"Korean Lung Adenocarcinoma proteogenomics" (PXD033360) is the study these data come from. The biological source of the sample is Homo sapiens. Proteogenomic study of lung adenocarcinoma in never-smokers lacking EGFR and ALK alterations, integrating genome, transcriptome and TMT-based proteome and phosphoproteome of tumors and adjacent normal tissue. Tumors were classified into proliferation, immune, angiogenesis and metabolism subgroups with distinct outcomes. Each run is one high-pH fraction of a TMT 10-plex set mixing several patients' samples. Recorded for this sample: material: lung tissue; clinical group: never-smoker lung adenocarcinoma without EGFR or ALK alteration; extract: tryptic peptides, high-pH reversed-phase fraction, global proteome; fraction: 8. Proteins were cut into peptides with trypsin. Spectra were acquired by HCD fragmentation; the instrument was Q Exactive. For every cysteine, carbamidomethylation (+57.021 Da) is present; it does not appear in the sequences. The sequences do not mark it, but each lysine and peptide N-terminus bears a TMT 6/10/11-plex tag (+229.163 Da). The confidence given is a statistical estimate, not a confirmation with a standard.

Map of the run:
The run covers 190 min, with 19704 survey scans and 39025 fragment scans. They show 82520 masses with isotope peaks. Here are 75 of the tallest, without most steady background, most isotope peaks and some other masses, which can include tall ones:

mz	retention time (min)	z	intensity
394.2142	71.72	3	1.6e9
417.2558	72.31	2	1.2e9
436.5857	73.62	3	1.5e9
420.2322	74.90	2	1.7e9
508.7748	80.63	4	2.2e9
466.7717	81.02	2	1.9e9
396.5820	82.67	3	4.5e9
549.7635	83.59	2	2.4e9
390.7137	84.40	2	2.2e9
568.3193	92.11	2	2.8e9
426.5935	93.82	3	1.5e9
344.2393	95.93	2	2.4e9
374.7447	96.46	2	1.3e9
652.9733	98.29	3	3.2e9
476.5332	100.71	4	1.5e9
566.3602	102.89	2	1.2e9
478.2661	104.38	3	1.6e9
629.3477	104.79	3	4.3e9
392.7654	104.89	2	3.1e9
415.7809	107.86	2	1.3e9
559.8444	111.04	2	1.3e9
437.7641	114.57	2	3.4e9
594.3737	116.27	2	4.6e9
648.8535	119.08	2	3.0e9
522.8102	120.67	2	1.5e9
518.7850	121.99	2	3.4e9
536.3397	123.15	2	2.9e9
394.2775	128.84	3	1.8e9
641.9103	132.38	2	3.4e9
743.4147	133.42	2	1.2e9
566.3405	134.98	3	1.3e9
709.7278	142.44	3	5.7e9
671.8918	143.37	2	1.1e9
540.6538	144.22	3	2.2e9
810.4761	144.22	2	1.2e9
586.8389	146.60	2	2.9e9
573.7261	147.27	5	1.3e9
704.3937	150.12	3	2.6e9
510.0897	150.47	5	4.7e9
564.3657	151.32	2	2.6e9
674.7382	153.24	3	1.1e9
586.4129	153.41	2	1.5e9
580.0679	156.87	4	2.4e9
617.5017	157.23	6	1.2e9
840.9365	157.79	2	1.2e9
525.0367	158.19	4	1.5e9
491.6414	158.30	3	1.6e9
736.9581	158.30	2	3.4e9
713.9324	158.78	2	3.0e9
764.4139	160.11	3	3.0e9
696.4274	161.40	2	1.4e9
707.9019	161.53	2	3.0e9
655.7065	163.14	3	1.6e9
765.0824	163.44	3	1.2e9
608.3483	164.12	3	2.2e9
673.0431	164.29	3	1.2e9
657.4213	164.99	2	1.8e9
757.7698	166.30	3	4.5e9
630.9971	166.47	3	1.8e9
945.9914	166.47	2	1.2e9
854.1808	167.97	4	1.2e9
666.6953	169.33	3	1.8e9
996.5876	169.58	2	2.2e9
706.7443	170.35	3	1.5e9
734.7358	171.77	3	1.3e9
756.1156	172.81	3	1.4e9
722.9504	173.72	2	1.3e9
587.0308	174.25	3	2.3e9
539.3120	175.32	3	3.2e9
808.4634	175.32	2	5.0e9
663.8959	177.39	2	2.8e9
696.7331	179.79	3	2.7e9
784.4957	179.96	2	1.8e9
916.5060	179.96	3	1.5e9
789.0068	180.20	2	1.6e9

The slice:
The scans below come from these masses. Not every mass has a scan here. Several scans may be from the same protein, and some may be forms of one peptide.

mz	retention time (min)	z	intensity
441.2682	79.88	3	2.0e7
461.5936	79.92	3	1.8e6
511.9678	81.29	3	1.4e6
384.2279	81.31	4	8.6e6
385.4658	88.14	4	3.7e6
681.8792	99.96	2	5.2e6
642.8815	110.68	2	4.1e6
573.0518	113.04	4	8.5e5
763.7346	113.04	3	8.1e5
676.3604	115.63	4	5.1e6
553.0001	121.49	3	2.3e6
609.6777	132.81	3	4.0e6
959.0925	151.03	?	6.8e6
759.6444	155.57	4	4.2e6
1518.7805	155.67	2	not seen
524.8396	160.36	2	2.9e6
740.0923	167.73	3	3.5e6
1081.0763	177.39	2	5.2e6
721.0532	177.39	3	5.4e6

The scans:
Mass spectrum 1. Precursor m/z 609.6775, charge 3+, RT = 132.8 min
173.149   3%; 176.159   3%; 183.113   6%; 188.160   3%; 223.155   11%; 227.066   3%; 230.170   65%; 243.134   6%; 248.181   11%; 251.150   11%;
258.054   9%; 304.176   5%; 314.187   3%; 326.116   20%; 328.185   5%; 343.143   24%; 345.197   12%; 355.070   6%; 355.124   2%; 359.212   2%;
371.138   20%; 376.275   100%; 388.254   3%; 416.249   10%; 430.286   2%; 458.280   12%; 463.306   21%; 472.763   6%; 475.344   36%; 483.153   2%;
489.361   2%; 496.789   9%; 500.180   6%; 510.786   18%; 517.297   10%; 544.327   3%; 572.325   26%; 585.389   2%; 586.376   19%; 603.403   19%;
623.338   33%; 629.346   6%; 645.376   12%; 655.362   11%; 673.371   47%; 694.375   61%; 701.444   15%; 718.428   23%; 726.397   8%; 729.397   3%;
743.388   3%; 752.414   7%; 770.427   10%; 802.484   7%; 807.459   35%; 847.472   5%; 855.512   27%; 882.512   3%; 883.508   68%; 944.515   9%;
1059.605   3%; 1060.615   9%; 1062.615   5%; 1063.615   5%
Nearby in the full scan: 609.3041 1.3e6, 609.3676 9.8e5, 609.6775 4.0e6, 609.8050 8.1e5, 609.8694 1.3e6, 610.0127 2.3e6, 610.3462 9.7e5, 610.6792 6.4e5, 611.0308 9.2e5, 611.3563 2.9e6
Annotation: 376.275 y1 +K, 463.306 y2 +S, 623.338 y3 +C, 694.375 y4 +A, 807.459 y5 +L, 944.515 y6 +H, 472.763 y6 2+, 345.197 b1 +D, 458.280 b2 +L, 572.325 b3 +N, 673.371 b4 +T, 770.427 b5 +P, 883.508 b6 +L, 510.786 b7 2+ +H, 223.155 y2-H2O 2+, 655.362 b4-H2O, 752.414 b5-H2O, 430.286 a2, 544.327 a3, 645.376 a4, 855.512 a6, 251.150 int. LH, 230.170 intact tag
Best hit: DLNTPLHLACSK
Confidence: 0.99
Close rivals: none
Source protein: Serine/threonine-protein phosphatase 6 regulatory ankyrin repeat subunit B (ANKRD44, Q8N8A2)

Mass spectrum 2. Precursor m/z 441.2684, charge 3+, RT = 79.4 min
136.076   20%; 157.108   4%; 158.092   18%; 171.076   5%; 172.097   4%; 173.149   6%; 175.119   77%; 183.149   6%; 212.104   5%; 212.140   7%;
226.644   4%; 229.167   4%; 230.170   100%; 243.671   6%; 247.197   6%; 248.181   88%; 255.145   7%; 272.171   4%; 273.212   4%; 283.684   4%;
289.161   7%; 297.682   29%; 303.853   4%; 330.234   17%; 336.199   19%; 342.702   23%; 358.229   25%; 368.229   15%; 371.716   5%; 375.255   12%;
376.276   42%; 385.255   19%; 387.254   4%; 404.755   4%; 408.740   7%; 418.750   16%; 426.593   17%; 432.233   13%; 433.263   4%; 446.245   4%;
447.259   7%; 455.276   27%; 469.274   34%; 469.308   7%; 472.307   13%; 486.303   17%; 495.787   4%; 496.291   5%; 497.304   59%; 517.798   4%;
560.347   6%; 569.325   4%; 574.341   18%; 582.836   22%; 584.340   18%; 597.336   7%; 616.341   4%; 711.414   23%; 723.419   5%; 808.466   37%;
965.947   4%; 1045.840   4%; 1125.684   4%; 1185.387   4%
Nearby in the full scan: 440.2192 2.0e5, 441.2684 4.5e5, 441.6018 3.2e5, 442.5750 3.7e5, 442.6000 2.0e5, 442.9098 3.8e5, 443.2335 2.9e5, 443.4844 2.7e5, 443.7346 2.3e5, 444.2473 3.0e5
Annotation: 175.119 y1 +R, 385.255 y3 +PL, 486.303 y4 +T, 711.414 y6 +PQ, 808.466 y7 +P, 358.229 b1 +Q, 418.750 b5 2+, 469.274 b6 2+ +T, 517.798 b7 2+ +P, 574.341 b8 2+ +L, 157.108 y1-H2O, 158.092 y1-NH3, 368.229 y3-NH3, 597.336 y5-NH3, 497.304 b2-NH3, 297.682 b3-NH3 2+, 330.234 a1, 230.170 intact tag
Best hit: QRPPQTPLR
Confidence: 0.99
Close rivals: none
Source protein: Constitutive coactivator of PPAR-gamma-like protein 1 (FAM120A, Q9NZB2)

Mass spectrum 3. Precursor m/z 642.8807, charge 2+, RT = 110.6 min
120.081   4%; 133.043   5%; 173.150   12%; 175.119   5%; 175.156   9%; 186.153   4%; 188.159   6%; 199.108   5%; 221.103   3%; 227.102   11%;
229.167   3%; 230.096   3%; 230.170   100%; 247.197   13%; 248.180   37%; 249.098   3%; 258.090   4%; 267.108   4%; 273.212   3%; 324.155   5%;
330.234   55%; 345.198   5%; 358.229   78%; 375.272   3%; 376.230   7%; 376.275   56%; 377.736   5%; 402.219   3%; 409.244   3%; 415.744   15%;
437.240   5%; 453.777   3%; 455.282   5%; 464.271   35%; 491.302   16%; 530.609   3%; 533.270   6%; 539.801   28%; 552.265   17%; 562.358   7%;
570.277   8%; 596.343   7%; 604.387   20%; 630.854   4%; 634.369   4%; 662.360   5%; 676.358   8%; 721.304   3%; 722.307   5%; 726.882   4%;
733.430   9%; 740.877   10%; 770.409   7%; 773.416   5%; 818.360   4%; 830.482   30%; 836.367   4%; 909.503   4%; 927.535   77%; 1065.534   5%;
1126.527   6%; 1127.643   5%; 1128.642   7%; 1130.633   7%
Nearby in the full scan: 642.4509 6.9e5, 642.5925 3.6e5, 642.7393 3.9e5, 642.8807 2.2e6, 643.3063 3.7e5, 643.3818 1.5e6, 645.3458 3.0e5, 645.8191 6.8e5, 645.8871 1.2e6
Annotation: 376.275 y1 +K, 491.302 y2 +D, 604.387 y3 +I, 733.430 y4 +E, 830.482 y5 +P, 415.744 y5 2+, 927.535 y6 +P, 464.271 y6 2+, 358.229 b1 +Q, 455.282 b2 +P, 330.234 a1, 634.369 precursor-NH3 2+, 199.108 int. PE-CO, 227.102 int. PE, 324.155 int. PPE, 437.240 int. PPEI, 552.265 int. PPEID, 230.170 intact tag
Best hit: QPPEIDK
Confidence: 0.99
Close rivals: none
Source protein: Protein LYRIC (MTDH, Q86UE4)

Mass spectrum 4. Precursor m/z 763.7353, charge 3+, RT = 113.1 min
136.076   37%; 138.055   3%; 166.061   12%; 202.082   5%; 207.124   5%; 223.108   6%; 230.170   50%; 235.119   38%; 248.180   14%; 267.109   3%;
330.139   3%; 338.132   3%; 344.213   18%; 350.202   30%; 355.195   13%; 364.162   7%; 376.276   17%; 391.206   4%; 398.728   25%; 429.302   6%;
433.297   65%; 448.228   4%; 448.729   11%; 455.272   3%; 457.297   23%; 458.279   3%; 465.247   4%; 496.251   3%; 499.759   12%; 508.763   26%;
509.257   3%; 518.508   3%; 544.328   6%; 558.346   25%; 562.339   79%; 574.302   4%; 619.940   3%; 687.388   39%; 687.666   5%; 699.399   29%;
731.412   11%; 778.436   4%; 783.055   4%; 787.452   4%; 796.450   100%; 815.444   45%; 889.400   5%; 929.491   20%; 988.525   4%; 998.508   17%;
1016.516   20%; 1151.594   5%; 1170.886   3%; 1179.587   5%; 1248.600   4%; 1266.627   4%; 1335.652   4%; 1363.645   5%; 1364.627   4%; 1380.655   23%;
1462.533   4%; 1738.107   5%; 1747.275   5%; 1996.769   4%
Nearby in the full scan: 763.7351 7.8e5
Annotation: 376.276 y1 +K, 433.297 y2 +G, 562.339 y3 +E, 699.399 y4 +H, 350.202 y4 2+, 796.450 y5 +P, 398.728 y5 2+, 455.272 y6 2+ +I, 344.213 b1 +N, 457.297 b2 +L, 558.346 b3 +T, 687.388 b4 +E, 815.444 b5 +Q, 929.491 b6 +N, 1016.516 b7 +S, 1179.587 b8 +Y, 1266.627 b9 +S, 1380.655 b10 +N, 544.328 y3-H2O, 778.436 y5-H2O, 998.508 b7-H2O, 1248.600 b9-H2O, 1363.645 b10-NH3, 429.302 a2, 787.452 a5, 988.525 a7, 1151.594 a8, 202.082 int. NS, 207.124 int. PH-CO, 235.119 int. PH, 267.109 int. HE, 330.139 int. QNS, 338.132 int. SYS, 364.162 int. PHE, 136.076 immonium Y, 230.170 intact tag
Best hit: NLTEQNSYSNIPHEGK
Confidence: 0.99
Close rivals: none
Source protein: Constitutive coactivator of PPAR-gamma-like protein 1 (FAM120A, Q9NZB2) (or a close relative)

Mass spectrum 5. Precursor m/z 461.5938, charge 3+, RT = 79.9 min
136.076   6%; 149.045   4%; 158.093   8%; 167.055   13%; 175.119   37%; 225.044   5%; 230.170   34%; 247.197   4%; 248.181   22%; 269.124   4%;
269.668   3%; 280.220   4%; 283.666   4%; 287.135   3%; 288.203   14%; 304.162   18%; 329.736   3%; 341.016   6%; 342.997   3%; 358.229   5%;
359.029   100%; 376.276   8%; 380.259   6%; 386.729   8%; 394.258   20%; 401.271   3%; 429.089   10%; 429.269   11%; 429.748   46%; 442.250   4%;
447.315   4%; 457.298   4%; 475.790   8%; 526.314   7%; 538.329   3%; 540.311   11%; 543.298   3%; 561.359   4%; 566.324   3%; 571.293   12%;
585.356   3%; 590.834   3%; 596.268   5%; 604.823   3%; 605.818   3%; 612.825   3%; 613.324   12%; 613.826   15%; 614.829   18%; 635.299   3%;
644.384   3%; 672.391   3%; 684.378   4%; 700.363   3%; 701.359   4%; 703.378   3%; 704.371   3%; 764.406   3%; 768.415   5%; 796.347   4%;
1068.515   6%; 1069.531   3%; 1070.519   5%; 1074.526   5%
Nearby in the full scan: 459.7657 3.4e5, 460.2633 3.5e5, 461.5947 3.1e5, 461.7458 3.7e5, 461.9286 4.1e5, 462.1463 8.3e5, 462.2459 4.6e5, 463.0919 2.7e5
Annotation: 175.119 y1 +R, 304.162 y2 +E, 596.268 y4 +YE, 796.347 y6 +AE, 329.736 b2 2+ +KA, 394.258 b3 2+ +E, 475.790 b4 2+ +Y, 540.311 b5 2+ +E, 158.093 y1-NH3, 287.135 y2-NH3, 136.076 immonium Y, 230.170 intact tag
Best hit: KAEYEER
Confidence: 0.99
Close rivals: none
Source protein: Protein polybromo-1 (PBRM1, Q86U86) (or a close relative)

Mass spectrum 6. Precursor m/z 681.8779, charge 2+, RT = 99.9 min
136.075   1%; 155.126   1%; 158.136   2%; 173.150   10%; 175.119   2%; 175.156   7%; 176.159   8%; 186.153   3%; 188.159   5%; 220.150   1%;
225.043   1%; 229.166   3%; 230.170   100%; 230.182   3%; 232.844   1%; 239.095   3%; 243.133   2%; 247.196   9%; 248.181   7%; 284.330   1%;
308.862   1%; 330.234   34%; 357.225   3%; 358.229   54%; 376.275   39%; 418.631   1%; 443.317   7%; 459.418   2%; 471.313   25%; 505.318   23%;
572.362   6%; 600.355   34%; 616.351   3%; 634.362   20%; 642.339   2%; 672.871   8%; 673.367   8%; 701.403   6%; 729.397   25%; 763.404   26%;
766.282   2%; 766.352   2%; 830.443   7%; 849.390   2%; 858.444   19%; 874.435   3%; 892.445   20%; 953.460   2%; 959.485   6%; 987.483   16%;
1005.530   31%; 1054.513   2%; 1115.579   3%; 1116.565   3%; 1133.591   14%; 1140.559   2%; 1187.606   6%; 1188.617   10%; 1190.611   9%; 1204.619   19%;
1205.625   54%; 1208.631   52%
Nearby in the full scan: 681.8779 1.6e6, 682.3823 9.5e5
Annotation: 376.275 y1 +K, 505.318 y2 +E, 634.362 y3 +E, 763.404 y4 +E, 892.445 y5 +E, 1005.530 y6 +L, 358.229 b1 +Q, 471.313 b2 +L, 600.355 b3 +E, 729.397 b4 +E, 858.444 b5 +E, 987.483 b6 +E, 616.351 y3-H2O, 874.435 y5-H2O, 330.234 a1, 443.317 a2, 572.362 a3, 701.403 a4, 830.443 a5, 959.485 a6, 672.871 precursor-H2O 2+, 673.367 precursor-NH3 2+, 243.133 int. LE, 230.170 intact tag
Best hit: QLEEEEK
Confidence: 0.99
Close rivals: none
Source protein: M-phase phosphoprotein 6 (MPHOSPH6, Q99547) (or a close relative)

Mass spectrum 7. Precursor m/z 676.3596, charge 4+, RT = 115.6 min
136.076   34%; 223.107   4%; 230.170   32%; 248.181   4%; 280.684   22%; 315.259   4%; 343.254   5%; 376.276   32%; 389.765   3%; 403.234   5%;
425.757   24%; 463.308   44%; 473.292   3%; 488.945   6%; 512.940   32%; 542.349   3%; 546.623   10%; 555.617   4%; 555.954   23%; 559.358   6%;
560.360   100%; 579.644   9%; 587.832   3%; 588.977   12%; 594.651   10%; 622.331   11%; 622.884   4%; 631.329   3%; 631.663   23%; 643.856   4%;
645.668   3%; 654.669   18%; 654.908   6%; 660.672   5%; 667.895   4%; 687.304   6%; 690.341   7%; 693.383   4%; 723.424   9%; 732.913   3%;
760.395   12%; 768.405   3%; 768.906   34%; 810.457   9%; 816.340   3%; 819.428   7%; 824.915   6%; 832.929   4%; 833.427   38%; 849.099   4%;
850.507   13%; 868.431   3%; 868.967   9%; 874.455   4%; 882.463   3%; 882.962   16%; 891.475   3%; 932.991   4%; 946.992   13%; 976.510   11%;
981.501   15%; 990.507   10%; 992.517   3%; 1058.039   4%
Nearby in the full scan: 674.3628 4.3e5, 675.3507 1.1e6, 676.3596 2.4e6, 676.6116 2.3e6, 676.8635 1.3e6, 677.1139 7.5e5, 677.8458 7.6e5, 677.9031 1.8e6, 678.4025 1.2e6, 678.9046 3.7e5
Annotation: nothing assigned
Best hit: not identified

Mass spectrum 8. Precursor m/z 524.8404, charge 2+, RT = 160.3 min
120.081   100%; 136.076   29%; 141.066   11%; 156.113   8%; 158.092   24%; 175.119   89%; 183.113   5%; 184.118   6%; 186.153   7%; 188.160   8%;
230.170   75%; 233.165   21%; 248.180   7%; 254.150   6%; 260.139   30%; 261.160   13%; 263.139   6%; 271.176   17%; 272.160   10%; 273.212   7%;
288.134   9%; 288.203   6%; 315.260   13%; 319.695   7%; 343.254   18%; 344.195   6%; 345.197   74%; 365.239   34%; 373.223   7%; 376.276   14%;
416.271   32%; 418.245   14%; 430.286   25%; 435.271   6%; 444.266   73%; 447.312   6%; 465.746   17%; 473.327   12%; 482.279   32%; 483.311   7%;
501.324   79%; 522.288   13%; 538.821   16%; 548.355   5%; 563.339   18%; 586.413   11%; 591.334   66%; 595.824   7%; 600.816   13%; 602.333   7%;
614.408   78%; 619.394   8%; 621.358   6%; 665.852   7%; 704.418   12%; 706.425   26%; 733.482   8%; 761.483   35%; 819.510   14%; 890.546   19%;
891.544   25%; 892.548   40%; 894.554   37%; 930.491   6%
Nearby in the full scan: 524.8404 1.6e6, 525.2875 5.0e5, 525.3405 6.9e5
Annotation: 175.119 y1 +R, 288.203 y2 +L, 435.271 y3 +F, 548.355 y4 +I, 619.394 y5 +A, 706.425 y6 +S, 343.254 b1 +L, 430.286 b2 +S, 501.324 b3 +A, 614.408 b4 +I, 761.483 b5 +F, 158.092 y1-NH3, 271.176 y2-NH3, 418.245 y3-NH3, 483.311 b3-H2O, 315.260 a1, 473.327 a3, 586.413 a4, 733.482 a5, 233.165 int. IF-CO, 254.150 int. SAI-H2O, 261.160 int. IF, 272.160 int. SAI, 120.081 immonium F, 230.170 intact tag
Best hit: LSAIFLR
Confidence: 0.99
Close rivals: none
Source protein: Protein polybromo-1 (PBRM1, Q86U86)

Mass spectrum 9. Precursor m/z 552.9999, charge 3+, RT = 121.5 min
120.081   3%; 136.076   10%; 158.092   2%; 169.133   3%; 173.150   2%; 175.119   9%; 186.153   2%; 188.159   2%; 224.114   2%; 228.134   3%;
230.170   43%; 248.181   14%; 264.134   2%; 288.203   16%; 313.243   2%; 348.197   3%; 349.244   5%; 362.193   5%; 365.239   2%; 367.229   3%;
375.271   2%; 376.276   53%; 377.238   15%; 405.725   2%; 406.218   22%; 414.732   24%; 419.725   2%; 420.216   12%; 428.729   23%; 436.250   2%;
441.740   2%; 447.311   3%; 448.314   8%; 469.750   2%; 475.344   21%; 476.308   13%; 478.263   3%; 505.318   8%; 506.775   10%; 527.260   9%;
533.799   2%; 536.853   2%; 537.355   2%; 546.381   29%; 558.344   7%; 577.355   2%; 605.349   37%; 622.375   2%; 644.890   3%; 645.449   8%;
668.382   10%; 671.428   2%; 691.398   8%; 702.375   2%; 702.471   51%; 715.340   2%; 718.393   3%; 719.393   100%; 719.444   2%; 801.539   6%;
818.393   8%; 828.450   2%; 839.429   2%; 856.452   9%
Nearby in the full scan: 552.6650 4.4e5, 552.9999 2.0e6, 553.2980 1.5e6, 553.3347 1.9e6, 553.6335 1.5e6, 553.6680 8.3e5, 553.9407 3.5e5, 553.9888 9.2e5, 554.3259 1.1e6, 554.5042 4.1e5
Annotation: 376.276 y1 +K, 475.344 y2 +V, 546.381 y3 +A, 645.449 y4 +V, 702.471 y5 +G, 801.539 y6 +V, 377.238 b1 +F, 476.308 b2 +V, 605.349 b3 +E, 719.393 b4 +N, 856.452 b5 +H, 428.729 b5 2+, 478.263 b6 2+ +V, 506.775 b7 2+ +G, 839.429 b5-NH3, 419.725 b5-H2O 2+, 420.216 b5-NH3 2+, 469.750 b6-NH3 2+, 349.244 a1, 448.314 a2, 577.355 a3, 691.398 a4, 828.450 a5, 228.134 int. GVA, 120.081 immonium F, 230.170 intact tag
Best hit: FVENHVGVAVK
Confidence: 0.99
Close rivals: none
Source protein: Adenylosuccinate synthetase isozyme 1 (ADSS1, Q8N142)

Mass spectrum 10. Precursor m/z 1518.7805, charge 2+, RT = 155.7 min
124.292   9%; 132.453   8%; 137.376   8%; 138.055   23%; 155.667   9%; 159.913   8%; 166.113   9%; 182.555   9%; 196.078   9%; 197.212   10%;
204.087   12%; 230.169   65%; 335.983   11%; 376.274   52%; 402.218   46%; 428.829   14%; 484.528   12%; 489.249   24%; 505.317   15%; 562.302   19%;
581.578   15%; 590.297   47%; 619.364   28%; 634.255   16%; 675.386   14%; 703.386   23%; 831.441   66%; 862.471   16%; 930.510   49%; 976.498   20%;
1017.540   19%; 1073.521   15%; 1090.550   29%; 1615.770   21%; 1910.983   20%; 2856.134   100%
Annotation: 376.274 y1 +K, 505.317 y2 +E, 619.364 y3 +N, 862.471 y5 +GW, 976.498 y7 +GG, 1090.550 y8 +N, 402.218 b2 +GD, 489.249 b3 +S, 590.297 b4 +T, 703.386 b5 +L, 831.441 b6 +Q, 930.510 b7 +V, 1017.540 b8 +S, 1073.521 y8-NH3, 562.302 a4, 675.386 a5, 230.169 intact tag
Best hit: GDSTLQVSSGLNENLTVNGGGWNEK with an M+2 precursor
Confidence: 0.98
Close rivals: none
Source protein: Protein LYRIC (MTDH, Q86UE4)

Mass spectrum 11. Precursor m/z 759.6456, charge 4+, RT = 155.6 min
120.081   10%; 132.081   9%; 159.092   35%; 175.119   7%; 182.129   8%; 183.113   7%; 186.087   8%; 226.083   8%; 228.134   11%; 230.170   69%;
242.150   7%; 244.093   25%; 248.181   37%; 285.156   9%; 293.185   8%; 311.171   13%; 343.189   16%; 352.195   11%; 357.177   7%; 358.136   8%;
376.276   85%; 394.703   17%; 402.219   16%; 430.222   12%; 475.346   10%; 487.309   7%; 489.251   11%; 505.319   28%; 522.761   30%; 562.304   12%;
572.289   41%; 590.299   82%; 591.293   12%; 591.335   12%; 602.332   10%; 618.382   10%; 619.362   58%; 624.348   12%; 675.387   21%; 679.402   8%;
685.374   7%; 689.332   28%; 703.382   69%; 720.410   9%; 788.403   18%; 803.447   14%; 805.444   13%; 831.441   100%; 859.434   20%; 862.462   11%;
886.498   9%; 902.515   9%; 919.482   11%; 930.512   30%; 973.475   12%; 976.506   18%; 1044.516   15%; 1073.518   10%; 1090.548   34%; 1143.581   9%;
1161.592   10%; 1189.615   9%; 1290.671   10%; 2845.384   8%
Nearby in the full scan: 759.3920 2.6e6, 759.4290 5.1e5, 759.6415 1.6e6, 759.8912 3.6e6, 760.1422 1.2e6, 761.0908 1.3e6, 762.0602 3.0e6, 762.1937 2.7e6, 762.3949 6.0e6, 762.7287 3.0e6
Annotation: 376.276 y1 +K, 505.319 y2 +E, 619.362 y3 +N, 805.444 y4 +W, 862.462 y5 +G, 919.482 y6 +G, 976.506 y7 +G, 1090.548 y8 +N, 1189.615 y9 +V, 1290.671 y10 +T, 402.219 b2 +GD, 489.251 b3 +S, 590.299 b4 +T, 703.382 b5 +L, 831.441 b6 +Q, 930.512 b7 +V, 1161.592 b10 +SSG, 487.309 y2-H2O, 602.332 y3-NH3, 1073.518 y8-NH3, 1044.516 y18-NH3 2+, 572.289 b4-H2O, 685.374 b5-H2O, 1143.581 b10-H2O, 562.304 a4, 675.387 a5, 803.447 a6, 902.515 a7, 226.083 int. NE-H2O, 228.134 int. QV, 242.150 int. LQ, 244.093 int. NE, 285.156 int. GLN, 357.177 int. LNE, 358.136 int. NEN, 159.092 immonium W, 230.170 intact tag
Best hit: GDSTLQVSSGLNENLTVNGGGWNEK with an M+1 precursor
Confidence: 0.95
Close rivals: none
Source protein: Protein LYRIC (MTDH, Q86UE4)

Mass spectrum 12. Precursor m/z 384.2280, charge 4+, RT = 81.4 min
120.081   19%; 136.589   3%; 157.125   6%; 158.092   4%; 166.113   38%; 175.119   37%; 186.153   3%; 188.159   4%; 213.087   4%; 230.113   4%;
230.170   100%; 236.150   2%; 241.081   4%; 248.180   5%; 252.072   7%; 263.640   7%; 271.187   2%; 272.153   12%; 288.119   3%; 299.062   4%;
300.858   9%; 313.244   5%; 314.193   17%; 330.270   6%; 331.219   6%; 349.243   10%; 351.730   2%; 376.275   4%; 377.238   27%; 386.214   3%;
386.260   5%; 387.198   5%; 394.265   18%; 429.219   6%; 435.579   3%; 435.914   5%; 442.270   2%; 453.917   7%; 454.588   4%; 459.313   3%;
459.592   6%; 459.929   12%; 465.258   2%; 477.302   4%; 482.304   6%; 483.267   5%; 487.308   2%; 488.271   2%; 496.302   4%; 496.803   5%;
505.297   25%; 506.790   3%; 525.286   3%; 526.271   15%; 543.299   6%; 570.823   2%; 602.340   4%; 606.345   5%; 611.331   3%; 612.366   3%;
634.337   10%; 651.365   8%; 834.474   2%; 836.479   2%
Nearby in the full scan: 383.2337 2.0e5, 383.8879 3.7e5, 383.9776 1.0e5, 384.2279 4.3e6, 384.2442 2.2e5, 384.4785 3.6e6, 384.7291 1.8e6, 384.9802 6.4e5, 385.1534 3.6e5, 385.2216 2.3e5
Annotation: 175.119 y1 +R, 331.219 y2 +R, 166.113 y2 2+, 543.299 y4 +PD, 272.153 y4 2+, 300.858 y5 3+ +K, 377.238 b1 +F, 505.297 b2 +Q, 634.337 b3 +E, 496.302 b4 2+ +K, 602.340 b6 2+ +PD, 158.092 y1-NH3, 314.193 y2-NH3, 429.219 y3-NH3, 525.286 y4-H2O, 526.271 y4-NH3, 263.640 y4-NH3 2+, 442.270 y5-NH3 2+, 506.790 y6-NH3 2+, 570.823 y7-NH3 2+, 488.271 b2-NH3, 349.243 a1, 477.302 a2, 606.345 a3, 213.087 int. PD, 459.313 int. EK-CO, 487.308 int. EK, 120.081 immonium F, 230.170 intact tag, 496.803 b4 2+ 13C
Best hit: FQEKPDRR
Confidence: 0.99
Close rivals: none
Source protein: Secernin-1 (SCRN1, Q12765)

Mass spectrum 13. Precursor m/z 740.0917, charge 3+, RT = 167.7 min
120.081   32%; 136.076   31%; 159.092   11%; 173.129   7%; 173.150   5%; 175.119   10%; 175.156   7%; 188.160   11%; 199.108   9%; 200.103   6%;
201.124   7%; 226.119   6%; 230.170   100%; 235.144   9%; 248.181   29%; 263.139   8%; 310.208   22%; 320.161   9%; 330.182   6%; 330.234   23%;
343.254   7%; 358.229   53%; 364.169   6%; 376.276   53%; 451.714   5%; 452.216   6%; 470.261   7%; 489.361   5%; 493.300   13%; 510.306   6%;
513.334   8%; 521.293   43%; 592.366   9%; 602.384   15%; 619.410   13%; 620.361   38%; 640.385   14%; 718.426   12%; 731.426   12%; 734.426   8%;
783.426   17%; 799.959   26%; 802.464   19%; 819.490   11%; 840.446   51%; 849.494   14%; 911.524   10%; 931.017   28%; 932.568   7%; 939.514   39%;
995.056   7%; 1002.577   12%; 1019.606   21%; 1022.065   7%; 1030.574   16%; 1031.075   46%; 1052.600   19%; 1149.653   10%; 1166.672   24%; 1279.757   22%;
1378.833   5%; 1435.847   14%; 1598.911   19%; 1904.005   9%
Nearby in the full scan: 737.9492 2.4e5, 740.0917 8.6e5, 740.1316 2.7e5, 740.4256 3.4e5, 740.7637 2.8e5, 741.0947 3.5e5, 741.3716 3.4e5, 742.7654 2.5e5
Annotation: 376.276 y1 +K, 619.410 y3 +SR, 310.208 y3 2+, 819.490 y5 +AE, 932.568 y6 +L, 1019.606 y7 +S, 510.306 y7 2+, 1166.672 y8 +F, 1279.757 y9 +L, 640.385 y9 2+, 1378.833 y10 +V, 1435.847 y11 +G, 718.426 y11 2+, 1598.911 y12 +Y, 799.959 y12 2+, 849.494 y13 2+ +V, 931.017 y14 2+ +Y, 358.229 b1 +Q, 521.293 b2 +Y, 620.361 b3 +V, 783.426 b4 +Y, 840.446 b5 +G, 939.514 b6 +V, 1052.600 b7 +L, 602.384 y3-NH3, 731.426 y4-NH3, 802.464 y5-NH3, 1002.577 y7-NH3, 1149.653 y8-NH3, 330.234 a1, 493.300 a2, 592.366 a3, 911.524 a6, 173.129 int. SL-CO, 201.124 int. SL, 235.144 int. YV-CO, 263.139 int. YV, 320.161 int. VYG, 120.081 immonium F, 136.076 immonium Y, 230.170 intact tag
Best hit: QYVYGVLFSLAESRK
Confidence: 0.99
Close rivals: none
Source protein: Constitutive coactivator of PPAR-gamma-like protein 1 (FAM120A, Q9NZB2)

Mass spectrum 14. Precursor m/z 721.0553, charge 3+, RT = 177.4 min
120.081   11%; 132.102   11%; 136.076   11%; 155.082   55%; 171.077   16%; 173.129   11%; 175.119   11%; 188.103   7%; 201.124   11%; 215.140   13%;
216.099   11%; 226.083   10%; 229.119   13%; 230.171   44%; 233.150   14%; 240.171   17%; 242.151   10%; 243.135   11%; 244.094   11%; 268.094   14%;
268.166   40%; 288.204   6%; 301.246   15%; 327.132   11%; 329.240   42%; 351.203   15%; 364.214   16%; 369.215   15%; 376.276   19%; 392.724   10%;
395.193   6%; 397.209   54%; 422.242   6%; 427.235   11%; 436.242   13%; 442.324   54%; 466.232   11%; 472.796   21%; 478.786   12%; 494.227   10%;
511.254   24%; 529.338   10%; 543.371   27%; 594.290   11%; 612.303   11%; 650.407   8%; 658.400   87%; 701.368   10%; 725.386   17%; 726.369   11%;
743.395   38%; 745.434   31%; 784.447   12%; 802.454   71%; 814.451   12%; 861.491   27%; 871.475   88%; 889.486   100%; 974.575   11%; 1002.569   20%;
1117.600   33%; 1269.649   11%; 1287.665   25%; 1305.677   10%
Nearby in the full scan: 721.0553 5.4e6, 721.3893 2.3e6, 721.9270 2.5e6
Annotation: 132.102 y1 +I, 233.150 y2 +T, 743.395 y7, 329.240 b1 +V, 442.324 b2 +L, 543.371 b3 +T, 658.400 b4 +D, 745.434 b5 +S, 802.454 b6 +G, 889.486 b7 +S, 1002.569 b8 +L, 1117.600 b9 +D, 1305.677 b11 +ST, 215.140 y2-H2O, 725.386 y7-H2O, 726.369 y7-NH3, 784.447 b6-H2O, 871.475 b7-H2O, 1287.665 b11-H2O, 301.246 a1, 861.491 a7, 974.575 a8, 155.082 int. PG, 173.129 int. SL-CO, 188.103 int. NT-CO, 201.124 int. SL, 216.099 int. NT, 226.083 int. EN-H2O, 229.119 int. LD, 243.135 int. IE, 244.094 int. EN, 268.166 int. IPG, 369.215 int. TIPG, 397.209 int. PGIE, 511.254 int. PGIEN, 612.303 int. PGIENT, 230.171 intact tag
Best hit: VLTDSGSLDSTIPGIENTI
Confidence: 0.99
Close rivals: none
Source protein: Protein LYRIC (MTDH, Q86UE4)

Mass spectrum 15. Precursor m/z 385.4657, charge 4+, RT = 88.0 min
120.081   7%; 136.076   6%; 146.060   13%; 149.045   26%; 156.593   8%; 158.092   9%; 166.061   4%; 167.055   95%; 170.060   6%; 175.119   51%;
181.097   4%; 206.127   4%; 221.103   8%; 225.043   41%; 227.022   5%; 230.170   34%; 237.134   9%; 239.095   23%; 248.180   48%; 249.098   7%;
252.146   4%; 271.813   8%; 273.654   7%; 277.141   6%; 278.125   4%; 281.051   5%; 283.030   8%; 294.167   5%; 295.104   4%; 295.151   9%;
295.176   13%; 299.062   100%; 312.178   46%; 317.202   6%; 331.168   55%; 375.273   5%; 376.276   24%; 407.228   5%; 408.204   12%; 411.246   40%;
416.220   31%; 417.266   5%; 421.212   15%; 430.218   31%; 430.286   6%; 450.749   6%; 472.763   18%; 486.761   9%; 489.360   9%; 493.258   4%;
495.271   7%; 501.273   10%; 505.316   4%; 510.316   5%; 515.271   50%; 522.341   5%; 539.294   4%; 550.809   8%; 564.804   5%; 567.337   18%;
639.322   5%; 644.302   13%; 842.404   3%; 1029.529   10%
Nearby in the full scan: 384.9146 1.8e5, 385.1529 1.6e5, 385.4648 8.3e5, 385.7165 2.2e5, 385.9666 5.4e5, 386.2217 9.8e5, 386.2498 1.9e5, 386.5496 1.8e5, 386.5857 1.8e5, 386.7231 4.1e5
Annotation: 175.119 y1 +R, 312.178 y2 +H, 156.593 y2 2+, 411.246 y3 +V, 206.127 y3 2+, 510.316 y4 +V, 567.337 y5 +G, 273.654 b2 2+ +CR, 331.168 b3 2+ +D, 430.218 b5 2+ +PT, 486.761 b6 2+ +L, 1029.529 b7 +G, 515.271 b7 2+, 564.804 b8 2+ +V, 158.092 y1-NH3, 294.167 y2-H2O, 295.151 y2-NH3, 644.302 b3-NH3, 842.404 b5-NH3, 421.212 b5-H2O 2+, 230.170 intact tag
Best hit: CRDPTLGVVHR
Confidence: 0.99
Close rivals: none
Source protein: SPARC-related modular calcium-binding protein 1 (SMOC1, Q9H4F8)

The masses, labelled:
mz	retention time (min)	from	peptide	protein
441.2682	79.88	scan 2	QRPPQTPLR	FAM120A
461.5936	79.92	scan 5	KAEYEER	PBRM1 (or a close relative)
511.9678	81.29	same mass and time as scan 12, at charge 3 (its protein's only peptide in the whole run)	FQEKPDRR	SCRN1 (rests on one peptide)
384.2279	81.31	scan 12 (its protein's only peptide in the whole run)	FQEKPDRR	SCRN1 (rests on one peptide)
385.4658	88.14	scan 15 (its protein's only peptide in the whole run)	CRDPTLGVVHR	SMOC1 (rests on one peptide)
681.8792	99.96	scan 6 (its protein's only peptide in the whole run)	QLEEEEK	MPHOSPH6 (or a close relative) (rests on one peptide)
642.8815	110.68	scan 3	QPPEIDK	MTDH
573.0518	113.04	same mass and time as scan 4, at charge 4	NLTEQNSYSNIPHEGK	FAM120A (or a close relative)
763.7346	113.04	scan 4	NLTEQNSYSNIPHEGK	FAM120A (or a close relative)
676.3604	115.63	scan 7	unknown	-
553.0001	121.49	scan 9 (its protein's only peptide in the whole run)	FVENHVGVAVK	ADSS1 (rests on one peptide)
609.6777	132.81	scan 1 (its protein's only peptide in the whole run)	DLNTPLHLACSK	ANKRD44 (rests on one peptide)
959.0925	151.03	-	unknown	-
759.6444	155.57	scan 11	GDSTLQVSSGLNENLTVNGGGWNEK with an M+1 precursor	MTDH
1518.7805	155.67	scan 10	GDSTLQVSSGLNENLTVNGGGWNEK with an M+2 precursor	MTDH
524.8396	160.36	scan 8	LSAIFLR	PBRM1
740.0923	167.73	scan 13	QYVYGVLFSLAESRK	FAM120A
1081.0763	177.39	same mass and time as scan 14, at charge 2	VLTDSGSLDSTIPGIENTI	MTDH
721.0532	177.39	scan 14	VLTDSGSLDSTIPGIENTI	MTDH

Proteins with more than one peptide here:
- Scans 2, 4 and 13: 3 peptides of Constitutive coactivator of PPAR-gamma-like protein 1 (FAM120A, Q9NZB2). These scans cover residues 37-45, 411-426 and 607-621 of its 1118 residues. 1 of the peptides could also come from a close relative.
- Scans 3, 10, 11 and 14: 3 peptides of Protein LYRIC (MTDH, Q86UE4). These scans cover residues 151-157, 210-228 and 265-289 of its 582 residues.
- Scans 5 and 8: 2 peptides of Protein polybromo-1 (PBRM1, Q86U86). These scans cover residues 680-686 and 1425-1431 of its 1689 residues. 1 of the peptides could also come from a close relative.